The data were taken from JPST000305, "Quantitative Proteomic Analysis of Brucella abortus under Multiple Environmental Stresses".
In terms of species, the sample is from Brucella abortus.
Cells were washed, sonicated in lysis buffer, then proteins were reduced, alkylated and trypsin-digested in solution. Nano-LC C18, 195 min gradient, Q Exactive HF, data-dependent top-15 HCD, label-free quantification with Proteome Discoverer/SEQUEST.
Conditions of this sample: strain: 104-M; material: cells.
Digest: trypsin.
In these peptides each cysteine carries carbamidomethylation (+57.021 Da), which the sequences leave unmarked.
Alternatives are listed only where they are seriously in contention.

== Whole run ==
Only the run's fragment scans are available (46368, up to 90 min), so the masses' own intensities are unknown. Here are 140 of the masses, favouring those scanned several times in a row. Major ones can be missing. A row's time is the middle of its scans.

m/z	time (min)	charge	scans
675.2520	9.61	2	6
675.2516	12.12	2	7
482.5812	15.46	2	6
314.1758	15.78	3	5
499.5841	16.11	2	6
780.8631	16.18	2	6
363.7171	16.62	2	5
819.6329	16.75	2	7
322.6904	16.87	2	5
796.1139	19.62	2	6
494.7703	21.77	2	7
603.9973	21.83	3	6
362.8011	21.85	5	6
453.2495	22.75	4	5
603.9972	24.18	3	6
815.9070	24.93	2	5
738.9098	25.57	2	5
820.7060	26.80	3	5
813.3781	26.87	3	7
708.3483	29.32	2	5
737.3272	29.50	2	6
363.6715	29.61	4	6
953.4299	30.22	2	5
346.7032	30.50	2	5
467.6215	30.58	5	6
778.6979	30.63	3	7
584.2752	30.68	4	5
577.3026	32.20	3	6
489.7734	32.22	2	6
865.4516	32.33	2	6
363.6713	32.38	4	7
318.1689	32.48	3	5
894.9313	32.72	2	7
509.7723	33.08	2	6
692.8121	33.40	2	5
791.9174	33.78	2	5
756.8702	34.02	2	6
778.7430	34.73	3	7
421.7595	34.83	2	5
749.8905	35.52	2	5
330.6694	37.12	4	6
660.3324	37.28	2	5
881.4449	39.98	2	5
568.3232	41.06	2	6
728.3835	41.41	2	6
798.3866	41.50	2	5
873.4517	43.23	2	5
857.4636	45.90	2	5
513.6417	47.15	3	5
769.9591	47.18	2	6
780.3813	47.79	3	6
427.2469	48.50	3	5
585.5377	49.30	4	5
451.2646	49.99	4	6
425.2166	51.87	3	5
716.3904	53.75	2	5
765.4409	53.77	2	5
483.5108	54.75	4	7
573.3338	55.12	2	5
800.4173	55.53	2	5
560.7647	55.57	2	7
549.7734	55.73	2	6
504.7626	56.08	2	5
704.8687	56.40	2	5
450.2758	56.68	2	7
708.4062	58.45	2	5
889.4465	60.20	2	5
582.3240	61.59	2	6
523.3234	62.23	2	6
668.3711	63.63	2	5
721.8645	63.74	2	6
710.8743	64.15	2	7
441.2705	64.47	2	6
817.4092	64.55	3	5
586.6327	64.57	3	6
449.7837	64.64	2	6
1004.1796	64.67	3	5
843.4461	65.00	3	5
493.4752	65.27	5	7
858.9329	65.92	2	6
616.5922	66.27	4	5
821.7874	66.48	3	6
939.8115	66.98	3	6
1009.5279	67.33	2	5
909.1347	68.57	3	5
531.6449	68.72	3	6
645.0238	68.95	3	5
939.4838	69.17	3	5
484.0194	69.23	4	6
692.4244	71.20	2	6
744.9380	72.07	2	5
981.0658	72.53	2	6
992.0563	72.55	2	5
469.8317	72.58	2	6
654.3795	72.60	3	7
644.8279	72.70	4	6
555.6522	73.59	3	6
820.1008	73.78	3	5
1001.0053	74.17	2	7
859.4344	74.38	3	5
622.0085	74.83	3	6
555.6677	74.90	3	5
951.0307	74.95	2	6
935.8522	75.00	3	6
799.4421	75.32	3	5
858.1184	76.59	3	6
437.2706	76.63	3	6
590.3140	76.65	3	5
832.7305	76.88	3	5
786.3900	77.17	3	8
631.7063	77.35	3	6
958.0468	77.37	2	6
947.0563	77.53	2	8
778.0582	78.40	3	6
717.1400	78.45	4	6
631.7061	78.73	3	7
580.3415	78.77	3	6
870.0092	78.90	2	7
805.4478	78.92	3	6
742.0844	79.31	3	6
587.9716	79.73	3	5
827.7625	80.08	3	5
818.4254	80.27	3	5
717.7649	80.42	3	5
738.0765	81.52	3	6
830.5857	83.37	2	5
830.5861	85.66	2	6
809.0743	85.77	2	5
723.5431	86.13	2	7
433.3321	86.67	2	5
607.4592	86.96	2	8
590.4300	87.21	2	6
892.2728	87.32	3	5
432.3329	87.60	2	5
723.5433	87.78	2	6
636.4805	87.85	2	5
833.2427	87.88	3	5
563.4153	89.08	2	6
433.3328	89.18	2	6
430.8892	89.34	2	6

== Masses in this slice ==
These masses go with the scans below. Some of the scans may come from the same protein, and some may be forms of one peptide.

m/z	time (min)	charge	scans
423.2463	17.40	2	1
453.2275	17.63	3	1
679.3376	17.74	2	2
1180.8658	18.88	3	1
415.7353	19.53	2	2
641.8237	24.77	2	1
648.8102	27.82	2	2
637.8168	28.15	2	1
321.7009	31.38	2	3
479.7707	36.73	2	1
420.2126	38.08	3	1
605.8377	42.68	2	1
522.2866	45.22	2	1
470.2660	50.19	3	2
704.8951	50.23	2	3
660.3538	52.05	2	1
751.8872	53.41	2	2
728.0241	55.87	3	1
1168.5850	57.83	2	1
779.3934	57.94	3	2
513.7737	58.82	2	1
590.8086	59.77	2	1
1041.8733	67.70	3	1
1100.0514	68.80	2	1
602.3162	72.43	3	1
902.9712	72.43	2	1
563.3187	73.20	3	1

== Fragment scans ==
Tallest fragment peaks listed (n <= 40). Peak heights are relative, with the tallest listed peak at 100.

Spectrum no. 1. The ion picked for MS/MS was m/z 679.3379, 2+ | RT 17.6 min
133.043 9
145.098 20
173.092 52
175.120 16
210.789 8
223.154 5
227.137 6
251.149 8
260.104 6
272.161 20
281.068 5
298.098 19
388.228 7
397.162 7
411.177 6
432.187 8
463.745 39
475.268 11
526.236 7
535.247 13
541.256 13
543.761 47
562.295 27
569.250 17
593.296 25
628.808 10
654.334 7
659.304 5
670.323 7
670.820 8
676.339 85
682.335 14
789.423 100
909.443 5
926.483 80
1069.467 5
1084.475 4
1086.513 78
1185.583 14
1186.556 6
Fragment ions:
  175.120 y1
  388.228 y4
  475.268 y5
  562.295 y6
  676.339 y7
  789.423 y8
  926.483 y9
  463.745 y9^2
  1086.513 y10
  543.761 y10^2
  1185.583 y11
  593.296 y11^2
  628.808 y12^2
  173.092 b2
  272.161 b3
  432.187 b4
  569.250 b5
  682.335 b6
  535.247 y10-17^2
  145.098 a2
  541.256 a5
  670.820 precursor-17^2
  223.154 int(HL-28)
  251.149 int(HL)
  298.098 int(CH)
  133.043 immonium C(cam)
Putative peptide: TAVCHLNSSGGVR [secure]

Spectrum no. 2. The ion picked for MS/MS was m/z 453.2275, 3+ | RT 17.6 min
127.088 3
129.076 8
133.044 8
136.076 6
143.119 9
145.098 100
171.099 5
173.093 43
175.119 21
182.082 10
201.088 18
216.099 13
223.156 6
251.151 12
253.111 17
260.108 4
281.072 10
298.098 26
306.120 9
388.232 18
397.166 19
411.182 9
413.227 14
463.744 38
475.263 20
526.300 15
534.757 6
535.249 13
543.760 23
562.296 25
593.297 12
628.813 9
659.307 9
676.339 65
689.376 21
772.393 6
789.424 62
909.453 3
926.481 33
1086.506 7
The same neutral mass as scan 1, in a different charge state and at about the same time. The peaks in common include that scan's y7, y8, y9, y9^2, y10, y10^2, y11^2 and y12^2.
Fragment ions:
  175.119 y1
  388.232 y4
  475.263 y5
  562.296 y6
  676.339 y7
  789.424 y8
  926.481 y9
  463.744 y9^2
  1086.506 y10
  543.760 y10^2
  593.297 y11^2
  628.813 y12^2
  173.093 b2
  659.307 y7-17
  772.393 y8-17
  909.453 y9-17
  534.757 y10-18^2
  535.249 y10-17^2
  145.098 a2
  223.156 int(HL-28)
  251.151 int(HL)
  260.108 int(VC)
  298.098 int(CH)
  397.166 int(VCH)
  411.182 int(CHL)
  133.044 immonium C(cam)
Putative peptide: TAVCHLNSSGGVR [secure]

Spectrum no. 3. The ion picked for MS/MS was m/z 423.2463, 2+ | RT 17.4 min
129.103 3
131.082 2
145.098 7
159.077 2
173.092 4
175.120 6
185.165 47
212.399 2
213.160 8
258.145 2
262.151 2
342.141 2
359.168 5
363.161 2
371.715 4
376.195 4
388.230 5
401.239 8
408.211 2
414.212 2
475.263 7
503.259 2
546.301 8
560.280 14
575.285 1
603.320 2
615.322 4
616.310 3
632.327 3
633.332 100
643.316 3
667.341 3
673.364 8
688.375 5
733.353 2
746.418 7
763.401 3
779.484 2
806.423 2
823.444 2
Fragment ions:
  175.120 y1
  262.151 y2
  376.195 y3
  475.263 y4
  546.301 y5
  633.332 y6
  746.418 y7
  213.160 b2
  359.168 y3-17
  615.322 y6-18
  616.310 y6-17
  185.165 a2
  131.082 int(SA-28)
  159.077 int(SA)
  258.145 int(SAV)
Putative peptide: VISAVNSR [secure]

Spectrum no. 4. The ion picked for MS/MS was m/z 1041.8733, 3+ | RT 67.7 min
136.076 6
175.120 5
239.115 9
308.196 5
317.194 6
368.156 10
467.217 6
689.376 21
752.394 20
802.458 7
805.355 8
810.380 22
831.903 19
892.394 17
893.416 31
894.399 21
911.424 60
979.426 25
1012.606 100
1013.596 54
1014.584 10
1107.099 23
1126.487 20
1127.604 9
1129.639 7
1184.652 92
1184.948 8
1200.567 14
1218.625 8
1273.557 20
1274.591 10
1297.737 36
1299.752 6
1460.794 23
Fragment ions:
  175.120 y1
  317.194 y3
  689.376 y6
  802.458 y7
  1012.606 y9
  1127.604 y10
  1184.652 y11
  1297.737 y12
  1460.794 y13
  239.115 b2
  368.156 b3
  467.217 b4
  810.380 b7
  911.424 b8
  1218.625 b11
  831.903 b16^2
  893.416 b8-18
  894.399 b8-17
  308.196 int(PPI)
  136.076 immonium Y
Putative peptide: THEVTNQTPPITGTNAYLGDPLLMQIAAR via the M+1 peak [secure]

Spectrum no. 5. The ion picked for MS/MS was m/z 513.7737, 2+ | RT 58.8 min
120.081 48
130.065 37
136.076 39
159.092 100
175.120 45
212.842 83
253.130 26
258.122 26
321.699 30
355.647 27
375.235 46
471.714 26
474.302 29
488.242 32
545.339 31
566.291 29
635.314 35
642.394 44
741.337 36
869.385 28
Fragment ions:
  175.120 y1
  375.235 y3
  474.302 y4
  545.339 y5
  642.394 y6
  321.699 y6^2
  159.092 immonium W
Putative peptide: (pyro)-QWSPAVLSR [secure]

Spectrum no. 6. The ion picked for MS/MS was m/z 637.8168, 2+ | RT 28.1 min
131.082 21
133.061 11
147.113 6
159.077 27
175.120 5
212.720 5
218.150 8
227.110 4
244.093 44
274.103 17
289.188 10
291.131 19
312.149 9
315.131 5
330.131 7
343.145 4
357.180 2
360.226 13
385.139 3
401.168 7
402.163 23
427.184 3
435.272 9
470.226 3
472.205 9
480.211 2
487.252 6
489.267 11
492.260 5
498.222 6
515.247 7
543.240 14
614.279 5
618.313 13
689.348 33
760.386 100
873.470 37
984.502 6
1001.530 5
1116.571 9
Fragment ions:
  147.113 y1
  218.150 y2
  289.188 y3
  360.226 y4
  489.267 y5
  618.313 y6
  689.348 y7
  760.386 y8
  873.470 y9
  1001.530 y10
  159.077 b2
  274.103 b3
  402.163 b4
  515.247 b5
  984.502 y10-17
  492.260 y10-18^2
  385.139 b4-17
  498.222 b5-17
  131.082 a2
  487.252 a5
  244.093 int(DQ)
  315.131 int(ADQ)
  330.131 int(AEE)
  357.180 int(DQI)
  401.168 int(AAEE)
Putative peptide: SADQIAAEEAAAK [secure]

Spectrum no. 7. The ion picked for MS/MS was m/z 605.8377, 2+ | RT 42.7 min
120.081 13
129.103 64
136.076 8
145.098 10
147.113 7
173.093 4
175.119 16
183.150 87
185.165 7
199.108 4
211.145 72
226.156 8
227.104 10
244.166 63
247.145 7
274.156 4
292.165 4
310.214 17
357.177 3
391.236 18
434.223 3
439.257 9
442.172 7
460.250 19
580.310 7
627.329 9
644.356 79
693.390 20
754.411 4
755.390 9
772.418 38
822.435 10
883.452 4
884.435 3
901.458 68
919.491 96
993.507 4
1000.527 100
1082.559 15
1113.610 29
Fragment ions:
  175.119 y1
  434.223 y3
  644.356 y5
  772.418 y6
  901.458 y7
  1000.527 y8
  1113.610 y9
  211.145 b2
  310.214 b3
  439.257 b4
  627.329 y5-17
  755.390 y6-17
  883.452 y7-18
  884.435 y7-17
  183.150 a2
  357.177 int(VEQ)
Putative peptide: PLVEQPLMQR [secure]

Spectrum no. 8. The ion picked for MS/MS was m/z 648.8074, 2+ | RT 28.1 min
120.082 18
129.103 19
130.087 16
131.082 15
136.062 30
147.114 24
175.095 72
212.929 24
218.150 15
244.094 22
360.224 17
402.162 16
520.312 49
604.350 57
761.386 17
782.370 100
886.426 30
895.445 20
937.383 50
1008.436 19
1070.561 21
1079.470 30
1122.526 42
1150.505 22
Compared with scan 6, this peptide measures about 21.98 Da heavier. The peaks in common include that scan's b4, y1, y2 and y4. Shifted by that mass: scan 6's y8 to 782.370, y9 to 895.445.
Fragment ions:
  147.114 y1
  218.150 y2
  360.224 y4
  782.370 y8
  895.445 y9
  402.162 b4
  937.383 b9
  1008.436 b10
  1079.470 b11
  1150.505 b12
  129.103 y1-18
  130.087 y1-17
  131.082 a2
  244.094 int(DQ)
Putative peptide: SADQIAAEEAAAK with a sodium ion in place of a proton (+21.982 Da) (unlocalised) [probable]

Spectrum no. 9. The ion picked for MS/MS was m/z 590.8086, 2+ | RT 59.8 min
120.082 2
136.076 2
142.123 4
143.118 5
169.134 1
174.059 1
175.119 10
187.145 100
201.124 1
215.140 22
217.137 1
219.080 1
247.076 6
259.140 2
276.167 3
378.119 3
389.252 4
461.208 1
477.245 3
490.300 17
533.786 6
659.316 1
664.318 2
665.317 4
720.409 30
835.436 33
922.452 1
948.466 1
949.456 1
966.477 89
Fragment ions:
  175.119 y1
  276.167 y2
  389.252 y3
  490.300 y4
  720.409 y6
  835.436 y7
  966.477 y8
  215.140 b2
  461.208 b4
  259.140 y2-17
  948.466 y8-18
  949.456 y8-17
  187.145 a2
  201.124 int(VT)
  219.080 int(MD-28)
  247.076 int(MD)
  378.119 int(MDM)
Putative peptide: TIMDMVTLTR [secure]

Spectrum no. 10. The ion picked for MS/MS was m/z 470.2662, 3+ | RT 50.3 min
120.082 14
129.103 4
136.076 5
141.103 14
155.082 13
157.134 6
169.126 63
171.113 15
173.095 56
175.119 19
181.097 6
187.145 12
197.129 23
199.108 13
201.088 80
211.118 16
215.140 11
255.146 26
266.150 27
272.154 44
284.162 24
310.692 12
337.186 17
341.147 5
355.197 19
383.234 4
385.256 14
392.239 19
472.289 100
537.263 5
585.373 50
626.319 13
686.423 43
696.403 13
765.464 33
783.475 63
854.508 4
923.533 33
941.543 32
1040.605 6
Fragment ions:
  175.119 y1
  385.256 y3
  472.289 y4
  585.373 y5
  686.423 y6
  783.475 y7
  392.239 y7^2
  854.508 y8
  941.543 y9
  1040.605 y10
  201.088 b2
  626.319 b7
  255.146 y2-17
  765.464 y7-18
  383.234 y7-18^2
  923.533 y9-18
  537.263 b6-18
  173.095 a2
  171.113 int(PT-28)
  181.097 int(PT-18)
  187.145 int(TI-28)
  197.129 int(PV)
  199.108 int(PT)
  215.140 int(TI)
  266.150 int(PVS-18)
  284.162 int(PVS)
  355.197 int(APVS)
Putative peptide: AEAPVSAPTISLPR [secure]

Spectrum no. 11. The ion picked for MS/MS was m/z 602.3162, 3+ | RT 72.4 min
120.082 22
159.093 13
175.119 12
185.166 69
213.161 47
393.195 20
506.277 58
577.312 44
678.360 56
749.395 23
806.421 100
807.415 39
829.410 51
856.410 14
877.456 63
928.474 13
Fragment ions:
  175.119 y1
  393.195 y3
  506.277 y4
  577.312 y5
  678.360 y6
  749.395 y7
  806.421 y8
  877.456 y9
  213.161 b2
  829.410 b8
  928.474 b9
  185.166 a2
Putative peptide: VLADMALDVAGATALSMR [secure]

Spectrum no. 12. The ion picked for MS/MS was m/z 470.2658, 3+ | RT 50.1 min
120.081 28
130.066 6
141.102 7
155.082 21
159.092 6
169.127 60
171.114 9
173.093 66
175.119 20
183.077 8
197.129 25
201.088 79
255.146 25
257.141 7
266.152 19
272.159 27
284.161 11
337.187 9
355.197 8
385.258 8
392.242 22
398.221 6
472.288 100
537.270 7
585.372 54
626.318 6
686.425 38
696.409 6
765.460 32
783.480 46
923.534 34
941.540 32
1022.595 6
The same precursor as scan 10 and at about the same time. Recurring here: scan 10's y1, y3, y4, y5, y6, y7, y7^2 and y9.
Fragment ions:
  175.119 y1
  385.258 y3
  472.288 y4
  585.372 y5
  686.425 y6
  783.480 y7
  392.242 y7^2
  941.540 y9
  201.088 b2
  626.318 b7
  255.146 y2-17
  765.460 y7-18
  923.534 y9-18
  1022.595 y10-18
  183.077 b2-18
  537.270 b6-18
  173.093 a2
  197.129 int(PV)
  266.152 int(PVS-18)
  284.161 int(PVS)
  355.197 int(APVS)
Putative peptide: AEAPVSAPTISLPR [secure]

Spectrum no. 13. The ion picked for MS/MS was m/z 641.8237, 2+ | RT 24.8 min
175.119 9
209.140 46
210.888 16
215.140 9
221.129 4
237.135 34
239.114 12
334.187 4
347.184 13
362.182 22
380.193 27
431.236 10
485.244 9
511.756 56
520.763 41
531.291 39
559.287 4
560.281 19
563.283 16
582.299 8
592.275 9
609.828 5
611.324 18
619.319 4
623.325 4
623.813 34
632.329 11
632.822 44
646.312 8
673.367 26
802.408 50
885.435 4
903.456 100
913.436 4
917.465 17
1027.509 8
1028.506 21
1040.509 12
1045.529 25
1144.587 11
Fragment ions:
  175.119 y1
  431.236 y4
  560.281 y5
  673.367 y6
  802.408 y7
  903.456 y8
  1040.509 y9
  520.763 y9^2
  380.193 b3
  885.435 y8-18
  511.756 y9-18^2
  592.275 b5-18
  215.140 a2
  632.822 precursor-18^2
  239.114 int(HT)
Putative peptide: ELHTELEQAGR [secure]

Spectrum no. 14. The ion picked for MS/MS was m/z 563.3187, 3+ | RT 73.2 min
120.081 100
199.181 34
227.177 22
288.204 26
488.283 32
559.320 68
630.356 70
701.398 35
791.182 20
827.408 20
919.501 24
Fragment ions:
  288.204 y2
  488.283 y4
  559.320 y5
  630.356 y6
  701.398 y7
  919.501 y9
  227.177 b2
  199.181 a2
  120.081 immonium F
Putative peptide: LLTEQLAFAAAAAELR [probable]

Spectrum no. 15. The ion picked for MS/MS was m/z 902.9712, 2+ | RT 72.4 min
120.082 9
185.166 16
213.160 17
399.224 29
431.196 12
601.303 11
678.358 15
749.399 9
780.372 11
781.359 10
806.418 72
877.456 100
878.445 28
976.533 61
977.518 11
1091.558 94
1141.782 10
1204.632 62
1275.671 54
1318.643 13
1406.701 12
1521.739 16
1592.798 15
Same neutral mass as scan 11, in a different charge state and at about the same time. The peaks in common include that scan's b2, y6, y7, y8 and y9.
Fragment ions:
  678.358 y6
  749.399 y7
  806.418 y8
  877.456 y9
  976.533 y10
  1091.558 y11
  1204.632 y12
  1275.671 y13
  1406.701 y14
  1521.739 y15
  1592.798 y16
  213.160 b2
  399.224 b4
  601.303 b6
  185.166 a2
  431.196 int(LADM)
Putative peptide: VLADMALDVAGATALSMR [secure]

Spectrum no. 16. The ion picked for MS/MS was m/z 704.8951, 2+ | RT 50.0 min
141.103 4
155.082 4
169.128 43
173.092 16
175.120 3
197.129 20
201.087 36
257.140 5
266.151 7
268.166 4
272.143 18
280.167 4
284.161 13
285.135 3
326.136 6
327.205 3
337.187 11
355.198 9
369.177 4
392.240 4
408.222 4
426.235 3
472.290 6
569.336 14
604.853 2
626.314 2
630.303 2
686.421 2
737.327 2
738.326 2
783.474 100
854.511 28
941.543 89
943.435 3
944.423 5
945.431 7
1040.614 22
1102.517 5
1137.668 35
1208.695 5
Same neutral mass as scan 12, in a different charge state and at about the same time. The peaks in common include scan 12's b2, b7, y1, y4, y6, y7, y7^2 and y9.
Fragment ions:
  175.120 y1
  472.290 y4
  686.421 y6
  783.474 y7
  392.240 y7^2
  854.511 y8
  941.543 y9
  1040.614 y10
  1137.668 y11
  569.336 y11^2
  1208.695 y12
  604.853 y12^2
  201.087 b2
  369.177 b4
  626.314 b7
  173.092 a2
  197.129 int(PV)
  266.151 int(PVS-18)
  268.166 int(APV)
  284.161 int(PVS)
  355.198 int(APVS)
Putative peptide: AEAPVSAPTISLPR [secure]

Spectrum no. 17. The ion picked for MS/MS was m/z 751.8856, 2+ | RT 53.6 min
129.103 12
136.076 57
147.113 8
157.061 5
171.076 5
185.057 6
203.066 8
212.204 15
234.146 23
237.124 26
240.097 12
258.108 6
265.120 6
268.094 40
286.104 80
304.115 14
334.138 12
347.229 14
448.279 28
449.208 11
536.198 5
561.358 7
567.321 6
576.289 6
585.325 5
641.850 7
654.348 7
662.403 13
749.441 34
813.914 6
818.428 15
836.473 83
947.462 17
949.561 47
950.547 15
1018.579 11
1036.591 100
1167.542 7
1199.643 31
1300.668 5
Fragment ions: none
Putative peptide: unassigned

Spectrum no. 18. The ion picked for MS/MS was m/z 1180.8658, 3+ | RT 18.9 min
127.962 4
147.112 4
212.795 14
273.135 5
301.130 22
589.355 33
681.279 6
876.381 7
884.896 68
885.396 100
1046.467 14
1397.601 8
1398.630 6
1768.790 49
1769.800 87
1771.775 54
Fragment ions: none
Putative peptide: not identified

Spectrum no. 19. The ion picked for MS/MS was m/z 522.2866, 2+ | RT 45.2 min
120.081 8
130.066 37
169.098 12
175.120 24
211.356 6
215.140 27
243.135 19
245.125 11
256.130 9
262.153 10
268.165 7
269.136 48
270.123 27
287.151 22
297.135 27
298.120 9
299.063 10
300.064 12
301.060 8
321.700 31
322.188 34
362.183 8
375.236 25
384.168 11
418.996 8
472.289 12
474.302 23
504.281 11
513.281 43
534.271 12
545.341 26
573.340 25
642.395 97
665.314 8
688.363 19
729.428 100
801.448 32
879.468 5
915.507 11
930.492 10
Compared with scan 5, the neutral mass is about 17.03 Da heavier. Shared peaks include scan 5's y1, y3, y4, y5, y6 and y6^2.
Fragment ions:
  175.120 y1
  262.153 y2
  375.236 y3
  474.302 y4
  545.341 y5
  642.395 y6
  321.700 y6^2
  729.428 y7
  915.507 y8
  245.125 y2-17
  297.135 b2-18
  298.120 b2-17
  384.168 b3-18
  287.151 a2
  513.281 precursor-18^2
  169.098 int(PA)
  256.130 int(SPA)
  268.165 int(PAV)
Putative peptide: QWSPAVLSR [secure]

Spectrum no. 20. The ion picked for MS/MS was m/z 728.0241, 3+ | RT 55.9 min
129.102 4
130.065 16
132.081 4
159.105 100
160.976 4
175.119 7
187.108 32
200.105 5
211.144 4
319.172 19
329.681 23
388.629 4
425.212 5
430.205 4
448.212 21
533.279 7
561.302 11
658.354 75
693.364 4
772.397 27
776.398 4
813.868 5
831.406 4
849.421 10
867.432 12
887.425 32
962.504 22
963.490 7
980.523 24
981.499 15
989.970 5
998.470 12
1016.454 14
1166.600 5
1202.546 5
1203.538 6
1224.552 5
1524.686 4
Fragment ions:
  175.119 y1
  319.172 y3
  448.212 y4
  561.302 y5
  658.354 y6
  329.681 y6^2
  772.397 y7
  887.425 y8
  1016.454 y9
  1202.546 y10
  998.470 y18^2
  187.108 b2
  693.364 b7
  867.432 b9
  980.523 b10
  1166.600 b11
  430.205 y4-18
  989.970 y18-17^2
  425.212 b5-18
  849.421 b9-18
  962.504 b10-18
  963.490 b10-17
  200.105 int(AQ)
  211.144 int(PL)
Putative peptide: SVAQGLHSSIWEDNPLESGR [secure]

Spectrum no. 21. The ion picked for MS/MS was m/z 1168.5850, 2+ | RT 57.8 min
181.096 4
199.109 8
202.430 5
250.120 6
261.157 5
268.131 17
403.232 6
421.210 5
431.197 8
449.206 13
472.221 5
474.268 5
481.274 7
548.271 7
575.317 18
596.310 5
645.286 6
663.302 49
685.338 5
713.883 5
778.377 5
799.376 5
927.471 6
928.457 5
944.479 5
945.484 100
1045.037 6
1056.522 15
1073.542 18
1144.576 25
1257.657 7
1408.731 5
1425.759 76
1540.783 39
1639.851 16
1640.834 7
Fragment ions:
  261.157 y2
  403.232 y4
  474.268 y5
  575.317 y6
  945.484 y9
  1073.542 y10
  1144.576 y11
  1257.657 y12
  1425.759 y14
  1540.783 y15
  1639.851 y16
  927.471 y9-18
  928.457 y9-17
  1056.522 y10-17
  1408.731 y14-17
  778.377 b7-18
  181.096 int(TP-18)
  199.109 int(TP)
  449.206 int(PTSY)
  472.221 int(PCIT)
  548.271 int(PTSYV)
  663.302 int(PTSYVD)
Putative peptide: FTPTSYVDPALAQPCITAAANK [secure]

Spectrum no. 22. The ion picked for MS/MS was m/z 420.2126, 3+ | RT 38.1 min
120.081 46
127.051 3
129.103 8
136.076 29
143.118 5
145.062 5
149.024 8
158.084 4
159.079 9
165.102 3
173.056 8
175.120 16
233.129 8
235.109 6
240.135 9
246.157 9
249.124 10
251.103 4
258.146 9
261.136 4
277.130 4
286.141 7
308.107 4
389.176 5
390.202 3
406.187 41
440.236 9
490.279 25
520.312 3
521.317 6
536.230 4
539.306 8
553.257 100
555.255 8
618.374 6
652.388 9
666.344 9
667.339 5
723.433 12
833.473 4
Fragment ions:
  175.120 y1
  490.279 y4
  618.374 y5
  833.473 y7
  251.103 a2
  120.081 immonium F
  136.076 immonium Y
Putative peptide: YDFSQKPAFR [probable]
Apparently also in the isolation window: DGLFCAR, 2+, precursor 419.70. Ions: b2 173.056, y2 246.157, b3 286.141, y3 406.187, y4 553.257, y5 666.344

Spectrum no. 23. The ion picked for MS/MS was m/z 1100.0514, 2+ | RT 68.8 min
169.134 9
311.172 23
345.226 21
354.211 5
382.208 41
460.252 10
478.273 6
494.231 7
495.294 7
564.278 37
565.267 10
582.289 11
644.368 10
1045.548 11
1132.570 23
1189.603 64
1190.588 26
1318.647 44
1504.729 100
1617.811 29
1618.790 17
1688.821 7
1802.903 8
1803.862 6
Fragment ions:
  345.226 y3
  460.252 y4
  644.368 y6
  1045.548 y10
  1132.570 y11
  1189.603 y12
  1318.647 y13
  1504.729 y14
  1617.811 y15
  1802.903 y17
  582.289 b6
  494.231 b5-17
  564.278 b6-18
  565.267 b6-17
  311.172 int(PVN)
  382.208 int(APVN)
  495.294 int(PVNAI)
Putative peptide: EAPVNAIWEGSGNVMALDVAR [secure]

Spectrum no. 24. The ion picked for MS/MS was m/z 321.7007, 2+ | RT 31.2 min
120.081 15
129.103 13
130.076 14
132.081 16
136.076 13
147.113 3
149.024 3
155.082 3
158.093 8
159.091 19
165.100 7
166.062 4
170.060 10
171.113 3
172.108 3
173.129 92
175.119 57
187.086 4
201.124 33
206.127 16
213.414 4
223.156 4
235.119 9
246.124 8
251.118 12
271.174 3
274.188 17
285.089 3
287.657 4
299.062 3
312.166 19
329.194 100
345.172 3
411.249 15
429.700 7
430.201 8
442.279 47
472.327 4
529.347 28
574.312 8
Fragment ions: none
Putative peptide: none found

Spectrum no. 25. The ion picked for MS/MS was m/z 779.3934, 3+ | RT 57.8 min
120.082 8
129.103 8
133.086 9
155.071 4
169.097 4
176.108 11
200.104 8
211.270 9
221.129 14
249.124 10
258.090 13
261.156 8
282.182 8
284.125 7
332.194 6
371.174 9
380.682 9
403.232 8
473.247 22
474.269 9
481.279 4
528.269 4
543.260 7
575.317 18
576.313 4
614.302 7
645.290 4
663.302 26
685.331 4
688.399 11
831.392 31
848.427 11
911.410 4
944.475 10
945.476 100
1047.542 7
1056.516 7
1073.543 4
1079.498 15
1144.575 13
The same neutral mass as scan 21, in a different charge state and at about the same time. Recurring here: that scan's y2, y4, y5, y6, y9, y10 and y11.
Fragment ions:
  261.156 y2
  332.194 y3
  403.232 y4
  474.269 y5
  575.317 y6
  688.399 y7
  848.427 y8
  945.476 y9
  473.247 y9^2
  1073.543 y10
  1144.575 y11
  249.124 b2
  911.410 b8
  1079.498 b10
  129.103 y1-18
  831.392 y8-17
  1056.516 y10-17
  528.269 y10-18^2
  221.129 a2
  169.097 int(PA)
  200.104 int(AQ)
  258.090 int(PC)
  282.182 int(PAL)
  284.125 int(DPA)
  371.174 int(PCI)
  481.279 int(PALAQ)
  543.260 int(PCITA)
  614.302 int(PCITAA)
  663.302 int(PTSYVD)
  120.082 immonium F
Putative peptide: FTPTSYVDPALAQPCITAAANK [secure]

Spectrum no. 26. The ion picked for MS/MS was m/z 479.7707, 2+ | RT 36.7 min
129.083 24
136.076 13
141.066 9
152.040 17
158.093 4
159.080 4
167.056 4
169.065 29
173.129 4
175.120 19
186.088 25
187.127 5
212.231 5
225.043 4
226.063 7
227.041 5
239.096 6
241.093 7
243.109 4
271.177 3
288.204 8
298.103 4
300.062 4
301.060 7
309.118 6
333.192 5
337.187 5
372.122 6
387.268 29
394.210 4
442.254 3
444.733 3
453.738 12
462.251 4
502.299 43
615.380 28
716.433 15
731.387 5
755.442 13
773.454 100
Fragment ions:
  175.120 y1
  288.204 y2
  387.268 y3
  502.299 y4
  615.380 y5
  716.433 y6
  773.454 y7
  186.088 b2
  243.109 b3
  271.177 y2-17
  755.442 y7-18
  442.254 y8-18^2
  158.093 a2
Putative peptide: GQGTIDVLR [secure]

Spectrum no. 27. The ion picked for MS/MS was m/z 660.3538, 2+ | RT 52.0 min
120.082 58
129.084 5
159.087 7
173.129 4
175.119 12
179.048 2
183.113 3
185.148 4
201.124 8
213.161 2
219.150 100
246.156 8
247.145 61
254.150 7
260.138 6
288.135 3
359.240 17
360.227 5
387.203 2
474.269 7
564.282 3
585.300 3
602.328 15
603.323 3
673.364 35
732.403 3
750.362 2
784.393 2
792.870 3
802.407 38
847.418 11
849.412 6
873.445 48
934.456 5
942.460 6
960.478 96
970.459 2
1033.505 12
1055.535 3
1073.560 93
Fragment ions:
  175.119 y1
  246.156 y2
  359.240 y3
  474.269 y4
  602.328 y5
  673.364 y6
  802.407 y7
  873.445 y8
  960.478 y9
  1073.560 y10
  247.145 b2
  360.227 b3
  585.300 y5-17
  784.393 y7-18
  942.460 y9-18
  219.150 a2
  173.129 int(LS-28)
  183.113 int(LS-18)
  201.124 int(LS)
  213.161 int(VL)
  120.082 immonium F
Putative peptide: FVLSAEAQDLAR [secure]

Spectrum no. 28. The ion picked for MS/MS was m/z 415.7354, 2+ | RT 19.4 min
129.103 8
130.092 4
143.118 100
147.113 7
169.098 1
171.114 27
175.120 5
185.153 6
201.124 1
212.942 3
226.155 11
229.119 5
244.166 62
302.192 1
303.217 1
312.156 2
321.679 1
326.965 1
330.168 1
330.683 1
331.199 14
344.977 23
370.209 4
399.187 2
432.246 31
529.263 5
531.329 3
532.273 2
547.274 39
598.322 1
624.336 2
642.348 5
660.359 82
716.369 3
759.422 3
Fragment ions:
  147.113 y1
  244.166 y2
  331.199 y3
  432.246 y4
  547.274 y5
  660.359 y6
  330.683 y6^2
  759.422 y7
  171.114 b2
  129.103 y1-18
  226.155 y2-18
  529.263 y5-18
  642.348 y6-18
  321.679 y6-18^2
  143.118 a2
  201.124 int(ID-28)
  229.119 int(ID)
  312.156 int(IDT-18)
  330.168 int(IDT)
Putative peptide: AVIDTSPK [secure]

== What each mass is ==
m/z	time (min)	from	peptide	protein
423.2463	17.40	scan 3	VISAVNSR	Lipoprotein (Q57CK6)
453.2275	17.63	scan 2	TAVCHLNSSGGVR	Lipoprotein (Q57CK6)
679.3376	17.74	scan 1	TAVCHLNSSGGVR	Lipoprotein (Q57CK6)
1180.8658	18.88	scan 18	unknown	-
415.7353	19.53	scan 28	AVIDTSPK	Lipoprotein (Q57CK6)
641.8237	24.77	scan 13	ELHTELEQAGR	Acyl-CoA dehydrogenase family protein (Q577Z7)
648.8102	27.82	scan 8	SADQIAAEEAAAK with a sodium ion in place of a proton (+21.982 Da); the site is not settled	Lipoprotein (Q57CK6)
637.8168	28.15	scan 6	SADQIAAEEAAAK	Lipoprotein (Q57CK6)
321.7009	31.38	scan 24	unknown	-
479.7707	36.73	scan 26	GQGTIDVLR	Acyl-CoA dehydrogenase family protein (Q577Z7)
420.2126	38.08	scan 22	YDFSQKPAFR	Acyl-CoA dehydrogenase family protein (Q577Z7)
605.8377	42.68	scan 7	PLVEQPLMQR	Acyl-CoA dehydrogenase family protein (Q577Z7)
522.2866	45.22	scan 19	QWSPAVLSR	Acyl-CoA dehydrogenase family protein (Q577Z7)
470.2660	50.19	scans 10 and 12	AEAPVSAPTISLPR	Lipoprotein (Q57CK6)
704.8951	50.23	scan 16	AEAPVSAPTISLPR	Lipoprotein (Q57CK6)
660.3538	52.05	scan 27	FVLSAEAQDLAR	Acyl-CoA dehydrogenase family protein (Q577Z7)
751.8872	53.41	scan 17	unknown	-
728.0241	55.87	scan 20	SVAQGLHSSIWEDNPLESGR	Acyl-CoA dehydrogenase family protein (Q577Z7)
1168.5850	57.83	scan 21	FTPTSYVDPALAQPCITAAANK	Lipoprotein (Q57CK6)
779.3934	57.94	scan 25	FTPTSYVDPALAQPCITAAANK	Lipoprotein (Q57CK6)
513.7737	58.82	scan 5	(pyro)-QWSPAVLSR	Acyl-CoA dehydrogenase family protein (Q577Z7)
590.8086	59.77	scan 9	TIMDMVTLTR	Acyl-CoA dehydrogenase family protein (Q577Z7)
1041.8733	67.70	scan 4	THEVTNQTPPITGTNAYLGDPLLMQIAAR via the M+1 peak	Acyl-CoA dehydrogenase family protein (Q577Z7)
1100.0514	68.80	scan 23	EAPVNAIWEGSGNVMALDVAR	Acyl-CoA dehydrogenase family protein (Q577Z7)
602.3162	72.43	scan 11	VLADMALDVAGATALSMR	Acyl-CoA dehydrogenase family protein (Q577Z7)
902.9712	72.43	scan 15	VLADMALDVAGATALSMR	Acyl-CoA dehydrogenase family protein (Q577Z7)
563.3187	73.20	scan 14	LLTEQLAFAAAAAELR	Acyl-CoA dehydrogenase family protein (Q577Z7)

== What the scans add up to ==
- Scans 1, 2, 3, 6, 8, 10, 12, 16, 21, 25 and 28: 6 peptides of Lipoprotein (BruAb1_1291, Q57CK6). These scans cover residues 38-73, 80-87 and 104-137 of its 155 residues.
- Scans 4, 5, 7, 9, 11, 13, 14, 15, 19, 20, 22, 23, 26 and 27: 12 peptides of Acyl-CoA dehydrogenase family protein (BruAb2_0626, Q577Z7). These scans cover residues 12-40, 44-66, 101-120, 162-170, 172-181, 297-306, 337-364, 425-445, 469-477 and 492-507 of its 551 residues.